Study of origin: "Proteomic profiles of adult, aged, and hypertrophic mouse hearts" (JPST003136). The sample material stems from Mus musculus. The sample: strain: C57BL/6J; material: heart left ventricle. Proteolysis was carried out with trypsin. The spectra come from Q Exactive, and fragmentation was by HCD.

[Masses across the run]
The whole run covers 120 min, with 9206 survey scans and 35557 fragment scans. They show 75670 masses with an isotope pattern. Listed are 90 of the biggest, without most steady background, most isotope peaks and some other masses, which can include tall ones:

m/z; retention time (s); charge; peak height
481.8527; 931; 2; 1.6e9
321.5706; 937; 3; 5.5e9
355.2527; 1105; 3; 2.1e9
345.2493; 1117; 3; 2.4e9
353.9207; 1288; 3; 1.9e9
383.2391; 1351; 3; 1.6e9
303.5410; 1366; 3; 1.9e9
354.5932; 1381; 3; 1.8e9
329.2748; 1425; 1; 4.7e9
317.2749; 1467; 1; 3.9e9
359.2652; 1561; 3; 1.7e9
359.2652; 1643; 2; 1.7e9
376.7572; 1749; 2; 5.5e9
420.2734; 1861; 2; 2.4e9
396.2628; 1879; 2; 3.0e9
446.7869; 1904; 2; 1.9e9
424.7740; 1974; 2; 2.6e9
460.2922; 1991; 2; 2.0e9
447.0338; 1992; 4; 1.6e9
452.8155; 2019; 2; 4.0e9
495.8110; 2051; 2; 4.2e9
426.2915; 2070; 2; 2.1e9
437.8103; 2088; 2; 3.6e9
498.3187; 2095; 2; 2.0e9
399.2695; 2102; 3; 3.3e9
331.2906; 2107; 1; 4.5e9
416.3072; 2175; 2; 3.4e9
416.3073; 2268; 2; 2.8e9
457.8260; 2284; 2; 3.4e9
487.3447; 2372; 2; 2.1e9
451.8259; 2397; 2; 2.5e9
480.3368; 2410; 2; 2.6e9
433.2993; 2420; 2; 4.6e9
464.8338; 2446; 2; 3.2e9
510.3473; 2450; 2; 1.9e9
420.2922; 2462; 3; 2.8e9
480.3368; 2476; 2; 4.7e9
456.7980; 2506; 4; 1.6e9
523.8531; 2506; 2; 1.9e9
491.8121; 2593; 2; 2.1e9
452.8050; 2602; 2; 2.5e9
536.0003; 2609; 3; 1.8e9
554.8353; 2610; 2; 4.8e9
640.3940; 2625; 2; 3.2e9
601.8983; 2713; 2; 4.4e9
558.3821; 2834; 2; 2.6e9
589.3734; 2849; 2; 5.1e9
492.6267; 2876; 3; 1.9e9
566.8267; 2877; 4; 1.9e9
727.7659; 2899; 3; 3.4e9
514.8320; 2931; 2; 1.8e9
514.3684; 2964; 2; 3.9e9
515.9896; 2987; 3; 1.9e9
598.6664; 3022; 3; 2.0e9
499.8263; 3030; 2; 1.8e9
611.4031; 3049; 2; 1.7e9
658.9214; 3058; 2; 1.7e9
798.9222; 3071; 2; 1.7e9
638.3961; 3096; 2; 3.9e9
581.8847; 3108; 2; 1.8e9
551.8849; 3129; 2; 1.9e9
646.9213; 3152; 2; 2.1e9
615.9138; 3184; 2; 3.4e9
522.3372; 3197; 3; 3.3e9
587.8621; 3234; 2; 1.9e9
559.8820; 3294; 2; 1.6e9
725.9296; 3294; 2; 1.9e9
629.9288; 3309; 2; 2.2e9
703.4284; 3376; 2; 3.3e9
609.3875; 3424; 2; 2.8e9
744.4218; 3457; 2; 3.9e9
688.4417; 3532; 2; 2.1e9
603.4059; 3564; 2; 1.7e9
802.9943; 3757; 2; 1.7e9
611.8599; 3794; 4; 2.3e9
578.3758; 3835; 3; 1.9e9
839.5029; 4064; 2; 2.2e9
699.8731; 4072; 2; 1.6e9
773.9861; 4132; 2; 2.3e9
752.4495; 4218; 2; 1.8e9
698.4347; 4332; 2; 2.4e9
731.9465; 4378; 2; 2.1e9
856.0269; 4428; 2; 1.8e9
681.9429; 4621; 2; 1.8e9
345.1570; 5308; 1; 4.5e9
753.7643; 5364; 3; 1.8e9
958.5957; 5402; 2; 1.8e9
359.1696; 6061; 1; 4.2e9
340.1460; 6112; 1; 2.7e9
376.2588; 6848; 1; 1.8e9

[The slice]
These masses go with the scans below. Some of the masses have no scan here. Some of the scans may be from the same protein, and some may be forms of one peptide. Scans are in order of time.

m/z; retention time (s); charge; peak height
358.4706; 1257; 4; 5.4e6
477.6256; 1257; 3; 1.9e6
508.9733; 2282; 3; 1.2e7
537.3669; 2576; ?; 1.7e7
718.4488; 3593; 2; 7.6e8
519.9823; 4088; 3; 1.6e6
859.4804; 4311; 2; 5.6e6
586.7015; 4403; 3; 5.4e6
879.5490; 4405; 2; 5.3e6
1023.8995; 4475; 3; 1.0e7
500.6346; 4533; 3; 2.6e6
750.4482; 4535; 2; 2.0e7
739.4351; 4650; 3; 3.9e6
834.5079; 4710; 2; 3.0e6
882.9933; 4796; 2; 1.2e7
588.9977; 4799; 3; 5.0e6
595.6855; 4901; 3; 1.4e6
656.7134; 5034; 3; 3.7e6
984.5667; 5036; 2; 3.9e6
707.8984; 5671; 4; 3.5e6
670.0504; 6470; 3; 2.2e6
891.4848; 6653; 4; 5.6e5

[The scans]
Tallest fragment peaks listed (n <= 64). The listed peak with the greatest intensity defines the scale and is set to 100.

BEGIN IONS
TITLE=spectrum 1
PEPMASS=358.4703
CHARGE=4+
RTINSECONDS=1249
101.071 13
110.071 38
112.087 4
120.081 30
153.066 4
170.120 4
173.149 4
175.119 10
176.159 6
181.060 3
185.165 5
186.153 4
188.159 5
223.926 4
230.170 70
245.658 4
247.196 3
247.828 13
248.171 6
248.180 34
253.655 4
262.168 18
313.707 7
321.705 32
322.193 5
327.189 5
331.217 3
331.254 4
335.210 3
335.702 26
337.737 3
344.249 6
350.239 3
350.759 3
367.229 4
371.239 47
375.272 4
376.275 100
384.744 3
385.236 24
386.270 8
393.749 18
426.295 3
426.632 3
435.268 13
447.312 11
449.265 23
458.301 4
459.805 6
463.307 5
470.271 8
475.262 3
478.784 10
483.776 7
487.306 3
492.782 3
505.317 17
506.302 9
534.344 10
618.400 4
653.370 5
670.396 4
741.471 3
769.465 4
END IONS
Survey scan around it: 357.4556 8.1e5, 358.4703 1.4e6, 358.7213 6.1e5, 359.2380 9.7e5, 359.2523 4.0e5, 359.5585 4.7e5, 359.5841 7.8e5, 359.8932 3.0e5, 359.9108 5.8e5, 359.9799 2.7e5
ID: [TMT6plex]-RHFVQSAK[TMT6plex] [0.99]
Source protein: Talin-2 (Tln2, Q71LX4)
Annotated peaks: y1 +K[TMT6plex] at 376.28, y2 +A at 447.31, y3 +S at 534.34, b1 +[TMT6plex]-R at 386.27, b2²⁺ +H at 262.17, b3 +F at 670.40, b3²⁺ at 335.70, b4 +V at 769.47, b4²⁺ at 385.24, b5²⁺ +Q at 449.27, b6²⁺ +S at 492.78, b2-H2O at 505.32, b2-NH3 at 506.30, b2-NH3²⁺ at 253.66, b3-NH3 at 653.37, b3-NH3²⁺ at 327.19, b6-H2O²⁺ at 483.78, a4 at 741.47, immonium Q at 101.07, immonium H at 110.07, immonium R-NH3 at 112.09, immonium F at 120.08, cleaved tag at 230.17

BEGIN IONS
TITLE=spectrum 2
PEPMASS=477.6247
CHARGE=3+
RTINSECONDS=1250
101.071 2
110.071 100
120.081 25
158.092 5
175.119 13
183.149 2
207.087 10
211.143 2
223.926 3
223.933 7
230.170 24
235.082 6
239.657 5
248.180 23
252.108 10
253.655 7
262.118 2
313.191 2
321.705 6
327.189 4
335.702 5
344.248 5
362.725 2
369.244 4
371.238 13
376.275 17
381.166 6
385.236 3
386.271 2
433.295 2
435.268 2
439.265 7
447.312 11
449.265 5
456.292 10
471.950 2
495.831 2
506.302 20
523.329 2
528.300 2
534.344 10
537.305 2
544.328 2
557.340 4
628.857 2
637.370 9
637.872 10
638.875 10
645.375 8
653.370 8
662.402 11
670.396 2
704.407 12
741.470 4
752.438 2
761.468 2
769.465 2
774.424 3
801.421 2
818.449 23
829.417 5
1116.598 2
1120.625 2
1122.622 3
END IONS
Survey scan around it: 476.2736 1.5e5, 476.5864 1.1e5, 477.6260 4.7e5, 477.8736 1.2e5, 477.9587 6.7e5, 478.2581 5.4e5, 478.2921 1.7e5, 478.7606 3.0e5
Same neutral mass as scan 1, at another charge and at about the same time. Shared peaks include that scan's b3, b3²⁺, b4, b4²⁺, b5²⁺, y1, y2 and y3.
ID: [TMT6plex]-RHFVQSAK[TMT6plex] [0.99]
Source protein: Talin-2 (Tln2, Q71LX4)
Annotated peaks: y1 +K[TMT6plex] at 376.28, y2 +A at 447.31, y3 +S at 534.34, y4 +Q at 662.40, y5 +V at 761.47, b1 +[TMT6plex]-R at 386.27, b2 +H at 523.33, b3 +F at 670.40, b3²⁺ at 335.70, b4 +V at 769.47, b4²⁺ at 385.24, b5²⁺ +Q at 449.27, b7²⁺ +SA at 528.30, y4-NH3 at 645.38, b2-NH3 at 506.30, b2-NH3²⁺ at 253.66, b3-NH3 at 653.37, b3-NH3²⁺ at 327.19, b4-NH3 at 752.44, a4 at 741.47, precursor-NH3³⁺ at 471.95, immonium Q at 101.07, immonium H at 110.07, immonium F at 120.08, cleaved tag at 230.17

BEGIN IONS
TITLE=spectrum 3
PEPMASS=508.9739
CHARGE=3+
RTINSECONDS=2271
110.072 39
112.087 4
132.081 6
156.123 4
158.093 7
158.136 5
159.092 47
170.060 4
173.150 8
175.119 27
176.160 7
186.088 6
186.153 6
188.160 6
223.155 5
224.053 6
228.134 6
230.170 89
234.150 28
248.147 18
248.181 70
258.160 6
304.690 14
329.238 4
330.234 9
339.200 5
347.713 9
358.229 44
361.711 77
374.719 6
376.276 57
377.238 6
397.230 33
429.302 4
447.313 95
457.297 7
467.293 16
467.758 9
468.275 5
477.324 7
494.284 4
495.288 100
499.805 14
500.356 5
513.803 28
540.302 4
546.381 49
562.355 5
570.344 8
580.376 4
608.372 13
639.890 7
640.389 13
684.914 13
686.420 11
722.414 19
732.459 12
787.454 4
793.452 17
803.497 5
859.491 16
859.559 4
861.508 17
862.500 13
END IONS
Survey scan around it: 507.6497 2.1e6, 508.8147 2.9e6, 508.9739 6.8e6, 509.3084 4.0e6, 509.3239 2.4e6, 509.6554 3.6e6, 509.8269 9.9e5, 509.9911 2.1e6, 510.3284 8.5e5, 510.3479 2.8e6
ID: [TMT6plex]-QHINAWVAK[TMT6plex] [0.99]
Source protein: NK13 (Serpinb6b, O08804)
Annotated peaks: y1 +K[TMT6plex] at 376.28, y2 +A at 447.31, y3 +V at 546.38, y4 +W at 732.46, y5 +A at 803.50, b1 +[TMT6plex]-Q at 358.23, b2 +H at 495.29, b2²⁺ at 248.15, b3 +I at 608.37, b3²⁺ at 304.69, b4 +N at 722.41, b4²⁺ at 361.71, b5 +A at 793.45, b5²⁺ at 397.23, y2-H2O at 429.30, a1 at 330.23, a2 at 467.29, a3 at 580.38, int NA-CO at 158.09, int NA at 186.09, int IN at 228.13, immonium H at 110.07, immonium W at 159.09, cleaved tag at 230.17

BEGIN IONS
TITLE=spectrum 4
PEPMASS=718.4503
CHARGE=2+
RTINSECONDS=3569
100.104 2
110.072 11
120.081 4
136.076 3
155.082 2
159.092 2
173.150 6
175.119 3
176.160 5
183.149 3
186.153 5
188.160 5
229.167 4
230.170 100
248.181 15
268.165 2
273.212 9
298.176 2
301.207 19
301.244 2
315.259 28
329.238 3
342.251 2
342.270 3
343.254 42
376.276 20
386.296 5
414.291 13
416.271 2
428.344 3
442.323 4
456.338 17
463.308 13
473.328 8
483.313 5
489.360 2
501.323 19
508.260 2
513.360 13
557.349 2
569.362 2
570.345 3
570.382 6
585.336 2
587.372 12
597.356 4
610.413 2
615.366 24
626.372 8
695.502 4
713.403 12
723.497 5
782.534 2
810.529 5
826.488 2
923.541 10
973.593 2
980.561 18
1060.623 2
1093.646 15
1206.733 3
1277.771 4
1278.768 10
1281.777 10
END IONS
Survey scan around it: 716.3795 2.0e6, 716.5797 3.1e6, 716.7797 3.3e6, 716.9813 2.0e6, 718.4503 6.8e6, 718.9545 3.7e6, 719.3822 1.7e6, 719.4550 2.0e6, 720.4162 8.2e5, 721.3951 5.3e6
ID: [TMT6plex]-ILGPLSYSK[TMT6plex] [0.99]
Source protein: Lumican (Lum, P51885)
Annotated peaks: y1 +K[TMT6plex] at 376.28, y2 +S at 463.31, y3 +Y at 626.37, y4 +S at 713.40, y5 +L at 826.49, y6 +P at 923.54, y7 +G at 980.56, y8 +L at 1093.65, b1 +[TMT6plex]-I at 343.25, b2 +L at 456.34, b3 +G at 513.36, b4 +P at 610.41, b5 +L at 723.50, b6 +S at 810.53, b7 +Y at 973.59, b8 +S at 1060.62, a1 at 315.26, a2 at 428.34, a5 at 695.50, a6 at 782.53, int LGP at 268.17, int PLS at 298.18, immonium Y at 136.08, cleaved tag at 230.17

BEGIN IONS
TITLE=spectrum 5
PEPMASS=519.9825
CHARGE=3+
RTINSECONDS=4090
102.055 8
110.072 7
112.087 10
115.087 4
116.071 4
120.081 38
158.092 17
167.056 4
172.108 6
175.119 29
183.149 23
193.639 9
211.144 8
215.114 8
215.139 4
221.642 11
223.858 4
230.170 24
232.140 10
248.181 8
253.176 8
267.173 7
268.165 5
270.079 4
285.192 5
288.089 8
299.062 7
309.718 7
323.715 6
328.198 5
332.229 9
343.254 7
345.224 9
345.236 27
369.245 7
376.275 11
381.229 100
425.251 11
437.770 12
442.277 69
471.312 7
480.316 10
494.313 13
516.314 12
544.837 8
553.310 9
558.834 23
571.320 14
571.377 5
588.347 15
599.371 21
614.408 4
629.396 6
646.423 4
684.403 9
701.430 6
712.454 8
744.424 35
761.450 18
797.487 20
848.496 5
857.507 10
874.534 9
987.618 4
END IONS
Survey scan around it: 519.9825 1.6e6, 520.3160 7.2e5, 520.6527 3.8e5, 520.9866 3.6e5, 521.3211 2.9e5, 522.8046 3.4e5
ID: [TMT6plex]-RFLDLLEPLGR [0.99]
Source protein: Spectrin beta chain, erythrocytic (Sptb, P15508)
Annotated peaks: y1 +R at 175.12, y2 +G at 232.14, y3 +L at 345.22, y4 +P at 442.28, y4²⁺ at 221.64, y5 +E at 571.32, y6 +L at 684.40, y7 +L at 797.49, b1²⁺ +[TMT6plex]-R at 193.64, b2²⁺ +F at 267.17, b3 +L at 646.42, b3²⁺ at 323.72, b4 +D at 761.45, b4²⁺ at 381.23, b5 +L at 874.53, b5²⁺ at 437.77, b6 +L at 987.62, b6²⁺ at 494.31, b7²⁺ +E at 558.83, y1-NH3 at 158.09, y2-NH3 at 215.11, y3-NH3 at 328.20, y4-NH3 at 425.25, y5-H2O at 553.31, b2-NH3 at 516.31, b3-NH3 at 629.40, b4-NH3 at 744.42, b5-NH3 at 857.51, int PL-CO at 183.15, int PL at 211.14, int PLG at 268.17, immonium E at 102.06, immonium R-NH3 at 112.09, immonium F at 120.08, cleaved tag at 230.17

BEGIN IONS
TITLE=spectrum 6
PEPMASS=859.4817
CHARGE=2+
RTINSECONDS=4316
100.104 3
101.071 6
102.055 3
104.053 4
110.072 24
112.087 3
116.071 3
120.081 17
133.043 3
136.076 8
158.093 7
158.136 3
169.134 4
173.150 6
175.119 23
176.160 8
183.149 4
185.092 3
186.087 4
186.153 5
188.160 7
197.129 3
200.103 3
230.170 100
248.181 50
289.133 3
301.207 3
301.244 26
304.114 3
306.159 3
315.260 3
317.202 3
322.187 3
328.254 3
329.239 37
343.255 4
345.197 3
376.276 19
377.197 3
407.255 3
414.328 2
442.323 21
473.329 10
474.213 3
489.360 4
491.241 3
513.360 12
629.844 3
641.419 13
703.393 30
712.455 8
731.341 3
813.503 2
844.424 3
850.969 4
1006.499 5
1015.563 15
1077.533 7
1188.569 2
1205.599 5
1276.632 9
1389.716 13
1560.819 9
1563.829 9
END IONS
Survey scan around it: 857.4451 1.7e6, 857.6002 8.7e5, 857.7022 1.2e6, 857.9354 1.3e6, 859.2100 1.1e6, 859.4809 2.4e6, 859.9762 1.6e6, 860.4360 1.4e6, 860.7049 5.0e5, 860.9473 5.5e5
ID: [TMT6plex]-VLAQATSDLVNAMR [0.99]
Source protein: Talin-2 (Tln2, Q71LX4)
Annotated peaks: y1 +R at 175.12, y2 +M at 306.16, y3 +A at 377.20, y4 +N at 491.24, y6 +LV at 703.39, y9 +TSD at 1006.50, y10 +A at 1077.53, y11 +Q at 1205.60, y12 +A at 1276.63, y13 +L at 1389.72, b1 +[TMT6plex]-V at 329.24, b2 +L at 442.32, b3 +A at 513.36, b4 +Q at 641.42, b5 +A at 712.46, b6 +T at 813.50, b8 +SD at 1015.56, y1-NH3 at 158.09, y2-NH3 at 289.13, y4-NH3 at 474.21, y11-NH3 at 1188.57, a1 at 301.24, a2 at 414.33, precursor-NH3²⁺ at 850.97, int NA at 186.09, int AQ at 200.10, int TSD at 304.11, immonium Q at 101.07, immonium M at 104.05, immonium R-NH3 at 112.09, cleaved tag at 230.17

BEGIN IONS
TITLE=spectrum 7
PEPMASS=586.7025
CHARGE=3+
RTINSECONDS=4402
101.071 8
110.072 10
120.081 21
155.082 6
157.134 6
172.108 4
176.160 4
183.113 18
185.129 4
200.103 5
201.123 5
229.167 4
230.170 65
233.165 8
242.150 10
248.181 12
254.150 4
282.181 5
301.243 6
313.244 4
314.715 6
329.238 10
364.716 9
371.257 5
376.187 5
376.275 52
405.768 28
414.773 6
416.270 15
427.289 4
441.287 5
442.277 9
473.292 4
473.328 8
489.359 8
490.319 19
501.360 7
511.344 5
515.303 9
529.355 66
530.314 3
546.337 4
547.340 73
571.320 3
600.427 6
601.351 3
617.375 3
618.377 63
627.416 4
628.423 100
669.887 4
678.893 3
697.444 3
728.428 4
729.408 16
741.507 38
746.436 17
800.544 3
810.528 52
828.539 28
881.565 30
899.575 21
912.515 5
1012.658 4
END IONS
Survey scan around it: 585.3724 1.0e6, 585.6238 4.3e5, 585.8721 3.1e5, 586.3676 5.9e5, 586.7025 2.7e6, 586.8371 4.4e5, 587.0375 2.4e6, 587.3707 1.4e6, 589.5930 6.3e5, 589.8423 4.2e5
ID: [TMT6plex]-VSLVLSALQAGNK[TMT6plex] [0.99]
Source protein: Talin-2 (Tln2, Q71LX4)
Annotated peaks: y1 +K[TMT6plex] at 376.28, y2 +N at 490.32, y3 +G at 547.34, y4 +A at 618.38, y5 +Q at 746.44, b1 +[TMT6plex]-V at 329.24, b2 +S at 416.27, b3 +L at 529.36, b4 +V at 628.42, b5 +L at 741.51, b6 +S at 828.54, b7 +A at 899.58, b8 +L at 1012.66, y2-NH3 at 473.29, y3-NH3 at 530.31, y4-NH3 at 601.35, y5-NH3 at 729.41, b3-H2O at 511.34, b6-H2O at 810.53, b7-H2O at 881.57, a1 at 301.24, a3 at 501.36, a4 at 600.43, a6 at 800.54, int AL-CO at 157.13, int QA-CO at 172.11, int SL-H2O at 183.11, int AL at 185.13, int QA at 200.10, int SL at 201.12, int LQ at 242.15, immonium Q at 101.07, cleaved tag at 230.17

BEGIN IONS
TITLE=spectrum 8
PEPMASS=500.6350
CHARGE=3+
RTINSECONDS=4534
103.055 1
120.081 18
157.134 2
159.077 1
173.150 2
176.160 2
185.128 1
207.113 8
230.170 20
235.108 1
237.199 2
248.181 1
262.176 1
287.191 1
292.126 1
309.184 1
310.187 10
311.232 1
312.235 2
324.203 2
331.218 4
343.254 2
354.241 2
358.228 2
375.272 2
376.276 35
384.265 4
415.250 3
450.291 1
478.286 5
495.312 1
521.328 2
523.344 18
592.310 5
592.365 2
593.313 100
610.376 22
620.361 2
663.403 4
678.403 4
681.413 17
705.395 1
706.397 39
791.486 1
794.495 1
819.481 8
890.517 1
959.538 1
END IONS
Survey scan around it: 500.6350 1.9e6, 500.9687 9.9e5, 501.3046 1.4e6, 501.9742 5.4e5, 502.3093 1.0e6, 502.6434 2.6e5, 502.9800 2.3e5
ID: [TMT6plex]-TFDILASFK[TMT6plex] [0.99]
Source protein: NK13 (Serpinb6b, O08804)
Annotated peaks: y1 +K[TMT6plex] at 376.28, y2 +F at 523.34, y2²⁺ at 262.18, y3 +S at 610.38, y4 +A at 681.41, y5 +L at 794.50, b1 +[TMT6plex]-T at 331.22, b2 +F at 478.29, b3 +D at 593.31, b4 +I at 706.40, b5 +L at 819.48, b6 +A at 890.52, y3-H2O at 592.37, y4-H2O at 663.40, b7-H2O at 959.54, a2 at 450.29, a4 at 678.40, a5 at 791.49, int LA-CO at 157.13, int AS at 159.08, int LA at 185.13, int SF-CO at 207.11, int SF at 235.11, immonium F at 120.08, cleaved tag at 230.17

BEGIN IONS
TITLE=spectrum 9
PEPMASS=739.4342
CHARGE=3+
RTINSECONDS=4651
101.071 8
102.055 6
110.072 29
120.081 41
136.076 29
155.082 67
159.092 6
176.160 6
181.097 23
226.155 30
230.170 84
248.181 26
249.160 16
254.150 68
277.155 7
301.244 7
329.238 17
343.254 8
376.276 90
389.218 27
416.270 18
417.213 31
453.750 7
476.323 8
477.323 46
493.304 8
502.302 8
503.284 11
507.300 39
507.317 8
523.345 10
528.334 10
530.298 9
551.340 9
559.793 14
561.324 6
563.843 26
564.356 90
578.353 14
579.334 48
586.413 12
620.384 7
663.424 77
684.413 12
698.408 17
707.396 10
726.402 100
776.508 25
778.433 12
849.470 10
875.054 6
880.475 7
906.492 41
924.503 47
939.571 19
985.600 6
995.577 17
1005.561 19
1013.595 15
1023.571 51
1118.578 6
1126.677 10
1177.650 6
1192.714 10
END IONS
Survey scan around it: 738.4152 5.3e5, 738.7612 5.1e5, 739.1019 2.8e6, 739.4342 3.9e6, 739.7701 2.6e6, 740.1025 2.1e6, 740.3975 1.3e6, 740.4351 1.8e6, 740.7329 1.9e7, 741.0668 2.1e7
ID: [TMT6plex]-RVAGAVTELIQAAEAMK[TMT6plex] [0.98]
Source protein: Talin-2 (Tln2, Q71LX4)
Annotated peaks: y1 +K[TMT6plex] at 376.28, y2 +M at 507.32, y3 +A at 578.35, y4 +E at 707.40, y5 +A at 778.43, y6 +A at 849.47, b8 at 1013.60, b8²⁺ at 507.30, b9 +L at 1126.68, b9²⁺ at 563.84, b10²⁺ +I at 620.38, b11²⁺ +Q at 684.41, y3-NH3 at 561.32, b8-H2O at 995.58, a8 at 985.60, immonium Q at 101.07, immonium E at 102.06, cleaved tag at 230.17
Likely also present: [TMT6plex]-VSYFPTVPGVYIVSTK[TMT6plex], 3+, precursor 739.10. Ions: b2 at 416.27, y2 at 477.32, y3 at 564.36, b3 at 579.33, y4 at 663.42, b4 at 726.40, y5 at 776.51, b6 at 924.50, y6 at 939.57, b7 at 1023.57, b9 at 1177.65, y9 at 1192.71

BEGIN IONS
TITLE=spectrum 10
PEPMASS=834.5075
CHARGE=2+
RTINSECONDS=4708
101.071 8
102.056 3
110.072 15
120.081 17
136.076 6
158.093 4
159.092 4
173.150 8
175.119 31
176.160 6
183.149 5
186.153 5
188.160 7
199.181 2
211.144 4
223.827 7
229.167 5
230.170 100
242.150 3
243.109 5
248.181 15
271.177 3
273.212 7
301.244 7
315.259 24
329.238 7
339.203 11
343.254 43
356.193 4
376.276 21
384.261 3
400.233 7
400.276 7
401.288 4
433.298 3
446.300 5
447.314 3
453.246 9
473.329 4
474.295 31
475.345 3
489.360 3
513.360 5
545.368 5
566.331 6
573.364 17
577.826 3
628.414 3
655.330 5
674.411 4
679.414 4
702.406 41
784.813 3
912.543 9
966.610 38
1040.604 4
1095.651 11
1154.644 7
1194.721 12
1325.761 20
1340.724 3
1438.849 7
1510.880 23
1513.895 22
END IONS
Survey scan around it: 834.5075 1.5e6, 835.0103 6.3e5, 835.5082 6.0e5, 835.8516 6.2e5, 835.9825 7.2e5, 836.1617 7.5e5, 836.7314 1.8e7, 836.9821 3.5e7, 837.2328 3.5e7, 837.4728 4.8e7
ID: [TMT6plex]-LMVEPLQNILIR [0.99]
Source protein: Cullin-2 (Cul2, Q9D4H8)
Annotated peaks: y1 +R at 175.12, y3 +LI at 401.29, y5 +NI at 628.41, y8 +PLQ at 966.61, y9 +E at 1095.65, y10 +V at 1194.72, y11 +M at 1325.76, b1 +[TMT6plex]-L at 343.25, b2 +M at 474.30, b3 +V at 573.36, b4 +E at 702.41, b6 +PL at 912.54, b7 +Q at 1040.60, b8 +N at 1154.64, y1-NH3 at 158.09, y2-NH3 at 271.18, y3-NH3 at 384.26, a1 at 315.26, a2 at 446.30, a3 at 545.37, a4 at 674.41, int PL-CO at 183.15, int PL at 211.14, int LQ at 242.15, int QN at 243.11, int PLQ at 339.20, int LQN at 356.19, int PLQN at 453.25, int PLQNI at 566.33, int PLQNIL at 679.41, immonium Q at 101.07, immonium E at 102.06, cleaved tag at 230.17

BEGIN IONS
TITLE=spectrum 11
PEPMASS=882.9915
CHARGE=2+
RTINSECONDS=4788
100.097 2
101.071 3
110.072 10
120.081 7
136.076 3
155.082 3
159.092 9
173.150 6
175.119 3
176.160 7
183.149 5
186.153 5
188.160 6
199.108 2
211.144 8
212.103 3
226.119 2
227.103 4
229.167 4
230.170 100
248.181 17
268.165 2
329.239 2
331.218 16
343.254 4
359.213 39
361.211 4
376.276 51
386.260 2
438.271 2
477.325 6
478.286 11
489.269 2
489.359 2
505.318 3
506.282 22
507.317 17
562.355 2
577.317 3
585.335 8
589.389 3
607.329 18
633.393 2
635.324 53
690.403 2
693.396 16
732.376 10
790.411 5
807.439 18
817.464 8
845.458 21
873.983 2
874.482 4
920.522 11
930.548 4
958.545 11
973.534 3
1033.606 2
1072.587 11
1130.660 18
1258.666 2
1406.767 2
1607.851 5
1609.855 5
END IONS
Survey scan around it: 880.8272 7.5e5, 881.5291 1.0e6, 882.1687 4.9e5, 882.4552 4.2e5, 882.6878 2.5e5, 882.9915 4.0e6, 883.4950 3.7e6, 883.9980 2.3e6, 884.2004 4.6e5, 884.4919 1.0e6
ID: [TMT6plex]-EFEPLLNWMK[TMT6plex] [0.99]
Source protein: Endoplasmin (Hsp90b1, P08113)
Annotated peaks: y1 +K[TMT6plex] at 376.28, y2 +M at 507.32, y3 +W at 693.40, y4 +N at 807.44, y5 +L at 920.52, y6 +L at 1033.61, y7 +P at 1130.66, y9 +FE at 1406.77, b1 +[TMT6plex]-E at 359.21, b2 +F at 506.28, b3 +E at 635.32, b4 +P at 732.38, b5 +L at 845.46, b6 +L at 958.55, b7 +N at 1072.59, b8 +W at 1258.67, y4-NH3 at 790.41, a1 at 331.22, a2 at 478.29, a3 at 607.33, a5 at 817.46, a6 at 930.55, precursor-H2O²⁺ at 873.98, precursor-NH3²⁺ at 874.48, int PL-CO at 183.15, int EP-CO at 199.11, int PL at 211.14, int EP at 227.10, int PLLN at 438.27, immonium F at 120.08, immonium W at 159.09, cleaved tag at 230.17

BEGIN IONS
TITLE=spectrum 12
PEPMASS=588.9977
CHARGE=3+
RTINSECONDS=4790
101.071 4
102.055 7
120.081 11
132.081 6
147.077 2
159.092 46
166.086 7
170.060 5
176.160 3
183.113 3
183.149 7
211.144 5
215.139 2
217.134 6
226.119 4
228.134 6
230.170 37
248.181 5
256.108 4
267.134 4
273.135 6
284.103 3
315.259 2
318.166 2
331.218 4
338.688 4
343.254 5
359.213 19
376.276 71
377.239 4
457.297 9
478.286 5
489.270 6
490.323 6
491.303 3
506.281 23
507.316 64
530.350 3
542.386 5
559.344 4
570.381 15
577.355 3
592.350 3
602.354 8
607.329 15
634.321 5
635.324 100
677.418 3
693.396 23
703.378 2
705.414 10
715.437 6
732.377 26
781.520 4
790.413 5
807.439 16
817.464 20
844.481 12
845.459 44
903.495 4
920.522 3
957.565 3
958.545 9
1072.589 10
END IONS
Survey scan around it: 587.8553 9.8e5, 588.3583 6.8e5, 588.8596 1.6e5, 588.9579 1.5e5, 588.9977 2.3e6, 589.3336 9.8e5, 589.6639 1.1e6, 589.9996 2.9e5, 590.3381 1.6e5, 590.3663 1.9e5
The same neutral mass as scan 11, in a different charge state and at about the same time. The peaks in common include that scan's b5, b6, b7, y1, y2, y3, y4 and y5.
ID: [TMT6plex]-EFEPLLNWMK[TMT6plex] [0.99]
Source protein: Endoplasmin (Hsp90b1, P08113)
Annotated peaks: y1 +K[TMT6plex] at 376.28, y2 +M at 507.32, y3 +W at 693.40, y4 +N at 807.44, y5 +L at 920.52, b1 +[TMT6plex]-E at 359.21, b2 +F at 506.28, b3 +E at 635.32, b4 +P at 732.38, b5 +L at 845.46, b6 +L at 958.55, b7 +N at 1072.59, y3-NH3²⁺ at 338.69, y4-NH3 at 790.41, y5-NH3 at 903.50, a1 at 331.22, a2 at 478.29, a3 at 607.33, a5 at 817.46, int PL-CO at 183.15, int PL at 211.14, int LN at 228.13, immonium E at 102.06, immonium F at 120.08, immonium W at 159.09, cleaved tag at 230.17

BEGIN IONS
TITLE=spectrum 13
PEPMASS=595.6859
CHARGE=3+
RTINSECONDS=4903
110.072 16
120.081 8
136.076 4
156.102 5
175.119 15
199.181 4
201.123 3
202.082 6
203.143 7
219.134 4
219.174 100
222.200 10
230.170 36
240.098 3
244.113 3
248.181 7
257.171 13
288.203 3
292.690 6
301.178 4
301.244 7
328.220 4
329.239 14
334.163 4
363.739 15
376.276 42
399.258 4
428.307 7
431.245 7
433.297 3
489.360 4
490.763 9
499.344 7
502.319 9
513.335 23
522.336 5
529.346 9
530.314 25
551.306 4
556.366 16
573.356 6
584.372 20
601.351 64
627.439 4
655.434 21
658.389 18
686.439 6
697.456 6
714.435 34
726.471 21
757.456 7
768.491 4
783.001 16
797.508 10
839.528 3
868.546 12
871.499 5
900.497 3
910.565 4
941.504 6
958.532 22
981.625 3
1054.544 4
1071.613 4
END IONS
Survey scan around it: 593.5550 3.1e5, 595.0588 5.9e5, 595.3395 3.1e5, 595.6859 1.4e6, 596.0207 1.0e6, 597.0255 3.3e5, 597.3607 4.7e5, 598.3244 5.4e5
ID: [TMT6plex]-GSGVALLSNVEQLLR [0.99]
Source protein: Trimeric intracellular cation channel type A (Tmem38a, Q3TMP8)
Annotated peaks: y1 +R at 175.12, y2 +L at 288.20, y4 +QL at 529.35, y5 +E at 658.39, y6 +V at 757.46, y7 +N at 871.50, y8 +S at 958.53, y9 +L at 1071.61, b3 +[TMT6plex]-GSG at 431.25, b4 +V at 530.31, b5 +A at 601.35, b6 +L at 714.44, y8-NH3 at 941.50, a4 at 502.32, a5 at 573.36, a6 at 686.44, cleaved tag at 230.17

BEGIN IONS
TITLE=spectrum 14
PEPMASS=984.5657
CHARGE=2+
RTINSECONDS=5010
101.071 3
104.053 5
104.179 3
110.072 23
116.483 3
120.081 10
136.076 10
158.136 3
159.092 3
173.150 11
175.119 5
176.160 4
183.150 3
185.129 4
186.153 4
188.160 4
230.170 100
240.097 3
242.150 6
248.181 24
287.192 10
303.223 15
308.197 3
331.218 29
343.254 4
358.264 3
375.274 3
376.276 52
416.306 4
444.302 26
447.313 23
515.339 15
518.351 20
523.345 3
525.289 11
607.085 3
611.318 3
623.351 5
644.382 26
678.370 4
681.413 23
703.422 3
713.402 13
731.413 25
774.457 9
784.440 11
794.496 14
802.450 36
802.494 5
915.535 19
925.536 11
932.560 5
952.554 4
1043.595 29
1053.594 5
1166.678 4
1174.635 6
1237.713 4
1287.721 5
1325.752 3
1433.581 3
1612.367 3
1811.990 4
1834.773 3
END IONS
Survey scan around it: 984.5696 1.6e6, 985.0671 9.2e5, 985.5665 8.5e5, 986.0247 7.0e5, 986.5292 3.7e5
ID: [TMT6plex]-TLAESALQMLYAAK[TMT6plex] [0.99]
Source protein: Talin-2 (Tln2, Q71LX4)
Annotated peaks: y1 +K[TMT6plex] at 376.28, y2 +A at 447.31, y3 +A at 518.35, y4 +Y at 681.41, y5 +L at 794.50, y6 +M at 925.54, y7 +Q at 1053.59, y8 +L at 1166.68, y9 +A at 1237.71, b1 +[TMT6plex]-T at 331.22, b2 +L at 444.30, b3 +A at 515.34, b4 +E at 644.38, b5 +S at 731.41, b6 +A at 802.45, b7 +L at 915.54, b8 +Q at 1043.60, b9 +M at 1174.64, b10 +L at 1287.72, y1-H2O at 358.26, b5-H2O at 713.40, b6-H2O at 784.44, a1 at 303.22, a2 at 416.31, a5 at 703.42, a6 at 774.46, int LA at 185.13, int LQ at 242.15, immonium Q at 101.07, immonium M at 104.05, immonium Y at 136.08, cleaved tag at 230.17

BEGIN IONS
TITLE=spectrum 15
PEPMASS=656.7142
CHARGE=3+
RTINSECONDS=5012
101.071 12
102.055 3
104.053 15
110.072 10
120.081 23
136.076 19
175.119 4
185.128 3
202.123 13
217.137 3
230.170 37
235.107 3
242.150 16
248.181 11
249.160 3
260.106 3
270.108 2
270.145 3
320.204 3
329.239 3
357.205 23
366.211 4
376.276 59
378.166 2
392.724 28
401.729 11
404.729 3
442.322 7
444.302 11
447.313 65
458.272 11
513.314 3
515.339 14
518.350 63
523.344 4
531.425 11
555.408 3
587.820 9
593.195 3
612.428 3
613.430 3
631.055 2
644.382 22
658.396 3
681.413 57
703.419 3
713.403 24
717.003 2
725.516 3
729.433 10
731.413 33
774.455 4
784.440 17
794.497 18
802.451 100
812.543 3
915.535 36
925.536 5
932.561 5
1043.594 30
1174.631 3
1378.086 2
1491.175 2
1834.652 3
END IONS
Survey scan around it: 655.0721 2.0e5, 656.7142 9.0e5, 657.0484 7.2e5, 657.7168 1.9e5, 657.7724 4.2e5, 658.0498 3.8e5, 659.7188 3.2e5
Same neutral mass as scan 14, at another charge and at about the same time. Shared peaks include that scan's b8, b9, y1, y2, y3, y4, y5 and y6.
ID: [TMT6plex]-TLAESALQMLYAAK[TMT6plex] [0.99]
Source protein: Talin-2 (Tln2, Q71LX4)
Annotated peaks: y1 +K[TMT6plex] at 376.28, y2 +A at 447.31, y3 +A at 518.35, y4 +Y at 681.41, y5 +L at 794.50, y6 +M at 925.54, b2 +[TMT6plex]-TL at 444.30, b3 +A at 515.34, b4 +E at 644.38, b5 +S at 731.41, b6 +A at 802.45, b7 +L at 915.54, b8 +Q at 1043.59, b9 +M at 1174.63, b5-H2O at 713.40, b6-H2O at 784.44, a5 at 703.42, a6 at 774.46, int LA at 185.13, int YA at 235.11, int LQ at 242.15, int QM at 260.11, immonium Q at 101.07, immonium E at 102.06, immonium M at 104.05, immonium Y at 136.08, cleaved tag at 230.17

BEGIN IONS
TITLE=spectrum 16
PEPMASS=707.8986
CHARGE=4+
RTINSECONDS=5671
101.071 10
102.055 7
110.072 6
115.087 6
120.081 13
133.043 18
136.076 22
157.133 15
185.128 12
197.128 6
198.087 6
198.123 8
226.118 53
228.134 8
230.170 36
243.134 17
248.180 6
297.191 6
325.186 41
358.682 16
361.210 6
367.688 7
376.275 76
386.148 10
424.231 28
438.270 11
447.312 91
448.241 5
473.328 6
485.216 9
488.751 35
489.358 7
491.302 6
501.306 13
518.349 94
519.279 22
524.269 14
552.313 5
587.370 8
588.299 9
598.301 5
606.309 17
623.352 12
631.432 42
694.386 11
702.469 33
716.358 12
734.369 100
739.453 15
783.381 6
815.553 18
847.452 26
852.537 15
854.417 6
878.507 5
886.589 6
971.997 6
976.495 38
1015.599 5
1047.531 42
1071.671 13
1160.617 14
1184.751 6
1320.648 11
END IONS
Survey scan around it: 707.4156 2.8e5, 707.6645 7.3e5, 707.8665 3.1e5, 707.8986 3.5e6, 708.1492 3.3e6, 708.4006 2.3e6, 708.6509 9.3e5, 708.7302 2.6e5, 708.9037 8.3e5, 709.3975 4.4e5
ID: [TMT6plex]-MSASQLEALC[Carbamidomethyl]PQVINAALALAAK[TMT6plex] [0.99]
Source protein: Catenin alpha-1 (Ctnna1, P26231)
Annotated peaks: y1 +K[TMT6plex] at 376.28, y2 +A at 447.31, y3 +A at 518.35, y4 +L at 631.43, y5 +A at 702.47, y6 +L at 815.55, y7 +A at 886.59, y9 +NA at 1071.67, y10 +I at 1184.75, b1 +[TMT6plex]-M at 361.21, b2 +S at 448.24, b3 +A at 519.28, b4 +S at 606.31, b5 +Q at 734.37, b6 +L at 847.45, b7 +E at 976.50, b8 +A at 1047.53, b9 +L at 1160.62, b10 +C[Carbamidomethyl] at 1320.65, b4-H2O at 588.30, b5-H2O at 716.36, int AL-CO at 157.13, int AL at 185.13, int PQ-CO at 198.12, int PQ at 226.12, int QV at 228.13, int LE at 243.13, int PQV at 325.19, int C[Carbamidomethyl]PQ at 386.15, int PQVI at 438.27, int C[Carbamidomethyl]PQV at 485.22, int PQVIN at 552.31, int PQVINA at 623.35, immonium Q at 101.07, immonium E at 102.06, immonium C(cam) at 133.04, cleaved tag at 230.17

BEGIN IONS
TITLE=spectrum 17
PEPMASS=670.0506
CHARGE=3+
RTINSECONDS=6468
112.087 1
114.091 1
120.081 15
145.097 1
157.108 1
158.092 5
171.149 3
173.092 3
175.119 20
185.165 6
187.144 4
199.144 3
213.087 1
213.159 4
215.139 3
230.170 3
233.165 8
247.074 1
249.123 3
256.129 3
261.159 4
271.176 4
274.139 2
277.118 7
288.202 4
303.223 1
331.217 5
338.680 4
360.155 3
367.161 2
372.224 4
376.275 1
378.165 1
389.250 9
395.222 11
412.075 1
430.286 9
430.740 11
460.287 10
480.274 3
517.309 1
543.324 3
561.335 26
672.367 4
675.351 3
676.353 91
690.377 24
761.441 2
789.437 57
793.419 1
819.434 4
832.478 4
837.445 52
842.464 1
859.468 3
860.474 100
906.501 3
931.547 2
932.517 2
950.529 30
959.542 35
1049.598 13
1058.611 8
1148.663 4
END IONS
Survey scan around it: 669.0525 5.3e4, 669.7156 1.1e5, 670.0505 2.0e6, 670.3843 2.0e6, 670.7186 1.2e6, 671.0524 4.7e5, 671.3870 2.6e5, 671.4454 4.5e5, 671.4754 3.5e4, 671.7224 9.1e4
ID: [TMT6plex]-TVMDLAVVLFETATLR [0.99]
Source protein: Endoplasmin (Hsp90b1, P08113)
Annotated peaks: y1 +R at 175.12, y2 +L at 288.20, y3 +T at 389.25, y4 +A at 460.29, y6 +ET at 690.38, y7 +F at 837.45, y8 +L at 950.53, y9 +V at 1049.60, y10 +V at 1148.66, b1 +[TMT6plex]-T at 331.22, b2 +V at 430.29, b4 +MD at 676.35, b5 +L at 789.44, b6 +A at 860.47, b7 +V at 959.54, b8 +V at 1058.61, y1-H2O at 157.11, y1-NH3 at 158.09, y2-NH3 at 271.18, y3-NH3 at 372.22, y6-H2O at 672.37, y7-H2O at 819.43, y8-H2O at 932.52, b6-H2O at 842.46, a1 at 303.22, a5 at 761.44, a6 at 832.48, a7 at 931.55, int TA-CO at 145.10, int VV-CO at 171.15, int TA at 173.09, int VL-CO at 185.17, int TL-CO at 187.14, int VV at 199.14, int VL at 213.16, int TL at 215.14, int LF-CO at 233.17, int MD at 247.07, int FE-CO at 249.12, int TAT-H2O at 256.13, int LF at 261.16, int TAT at 274.14, int FE at 277.12, int FET-H2O at 360.16, int FET at 378.17, immonium R-NH3 at 112.09, immonium F at 120.08, cleaved tag at 230.17

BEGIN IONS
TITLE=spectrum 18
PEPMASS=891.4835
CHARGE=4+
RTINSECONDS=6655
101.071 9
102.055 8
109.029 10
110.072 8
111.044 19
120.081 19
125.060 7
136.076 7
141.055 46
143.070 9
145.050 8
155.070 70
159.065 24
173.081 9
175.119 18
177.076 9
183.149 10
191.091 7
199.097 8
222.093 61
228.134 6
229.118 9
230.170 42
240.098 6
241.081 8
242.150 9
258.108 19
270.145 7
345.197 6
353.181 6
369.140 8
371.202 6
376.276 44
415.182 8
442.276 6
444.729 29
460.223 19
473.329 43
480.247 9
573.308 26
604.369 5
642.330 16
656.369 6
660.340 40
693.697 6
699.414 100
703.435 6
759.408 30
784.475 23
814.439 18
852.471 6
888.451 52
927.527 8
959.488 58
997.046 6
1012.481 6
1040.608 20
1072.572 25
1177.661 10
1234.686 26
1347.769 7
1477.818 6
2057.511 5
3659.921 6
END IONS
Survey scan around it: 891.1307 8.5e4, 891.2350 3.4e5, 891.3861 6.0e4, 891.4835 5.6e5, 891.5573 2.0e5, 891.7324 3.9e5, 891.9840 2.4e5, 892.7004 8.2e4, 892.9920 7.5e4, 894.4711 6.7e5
ID: [TMT6plex]-DDISVEALQEQLTSVVQEIGHLIDPIATAAR via the M+2 peak [0.95]
Source protein: Talin-2 (Tln2, Q71LX4)
Annotated peaks: y1 +R at 175.12, y7 at 699.41, y8 +D at 814.44, y9 +I at 927.53, y10 +L at 1040.61, y11 +H at 1177.66, y12 +G at 1234.69, y13 +I at 1347.77, y16²⁺ +VQE at 852.47, b1 +[TMT6plex]-D at 345.20, b2 +D at 460.22, b3 +I at 573.31, b4 +S at 660.34, b5 +V at 759.41, b6 +E at 888.45, b7 +A at 959.49, b8 +L at 1072.57, b4-H2O at 642.33, int VQ at 228.13, int DI at 229.12, int QE-H2O at 240.10, int LQ at 242.15, int QE at 258.11, immonium Q at 101.07, immonium E at 102.06, immonium H at 110.07, cleaved tag at 230.17

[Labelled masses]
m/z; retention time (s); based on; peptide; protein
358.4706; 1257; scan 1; [TMT6plex]-RHFVQSAK[TMT6plex]; Tln2
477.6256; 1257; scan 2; [TMT6plex]-RHFVQSAK[TMT6plex]; Tln2
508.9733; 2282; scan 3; [TMT6plex]-QHINAWVAK[TMT6plex]; Serpinb6b
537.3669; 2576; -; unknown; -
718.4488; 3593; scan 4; [TMT6plex]-ILGPLSYSK[TMT6plex]; Lum
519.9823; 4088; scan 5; [TMT6plex]-RFLDLLEPLGR; Sptb
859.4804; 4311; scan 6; [TMT6plex]-VLAQATSDLVNAMR; Tln2
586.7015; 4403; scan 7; [TMT6plex]-VSLVLSALQAGNK[TMT6plex]; Tln2
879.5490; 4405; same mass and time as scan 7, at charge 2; [TMT6plex]-VSLVLSALQAGNK[TMT6plex]; Tln2
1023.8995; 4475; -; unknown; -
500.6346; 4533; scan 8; [TMT6plex]-TFDILASFK[TMT6plex]; Serpinb6b
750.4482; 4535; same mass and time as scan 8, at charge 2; [TMT6plex]-TFDILASFK[TMT6plex]; Serpinb6b
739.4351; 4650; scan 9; [TMT6plex]-RVAGAVTELIQAAEAMK[TMT6plex]; Tln2
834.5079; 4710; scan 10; [TMT6plex]-LMVEPLQNILIR; Cul2
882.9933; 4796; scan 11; [TMT6plex]-EFEPLLNWMK[TMT6plex]; Hsp90b1
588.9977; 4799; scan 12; [TMT6plex]-EFEPLLNWMK[TMT6plex]; Hsp90b1
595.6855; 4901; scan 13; [TMT6plex]-GSGVALLSNVEQLLR; Tmem38a
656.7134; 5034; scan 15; [TMT6plex]-TLAESALQMLYAAK[TMT6plex]; Tln2
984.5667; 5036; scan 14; [TMT6plex]-TLAESALQMLYAAK[TMT6plex]; Tln2
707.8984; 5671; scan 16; [TMT6plex]-MSASQLEALC[Carbamidomethyl]PQVINAALALAAK[TMT6plex]; Ctnna1
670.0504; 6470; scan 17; [TMT6plex]-TVMDLAVVLFETATLR; Hsp90b1
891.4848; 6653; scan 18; [TMT6plex]-DDISVEALQEQLTSVVQEIGHLIDPIATAAR via the M+2 peak; Tln2

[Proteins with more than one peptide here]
- Scans 1, 2, 6, 7, 9, 14, 15 and 18: 6 peptides of Talin-2 (Tln2, Q71LX4). These scans cover residues 832-845, 1526-1533, 1694-1724, 1770-1783, 1873-1885 and 2187-2203 of its 2375 residues.
- Scans 3 and 8: 2 peptides of NK13 (Serpinb6b, O08804). These scans cover residues 101-109 and 134-142 of its 377 residues.
- Scans 11, 12 and 17: 2 peptides of Endoplasmin (Hsp90b1, P08113). These scans cover residues 614-623 and 709-724 of its 802 residues.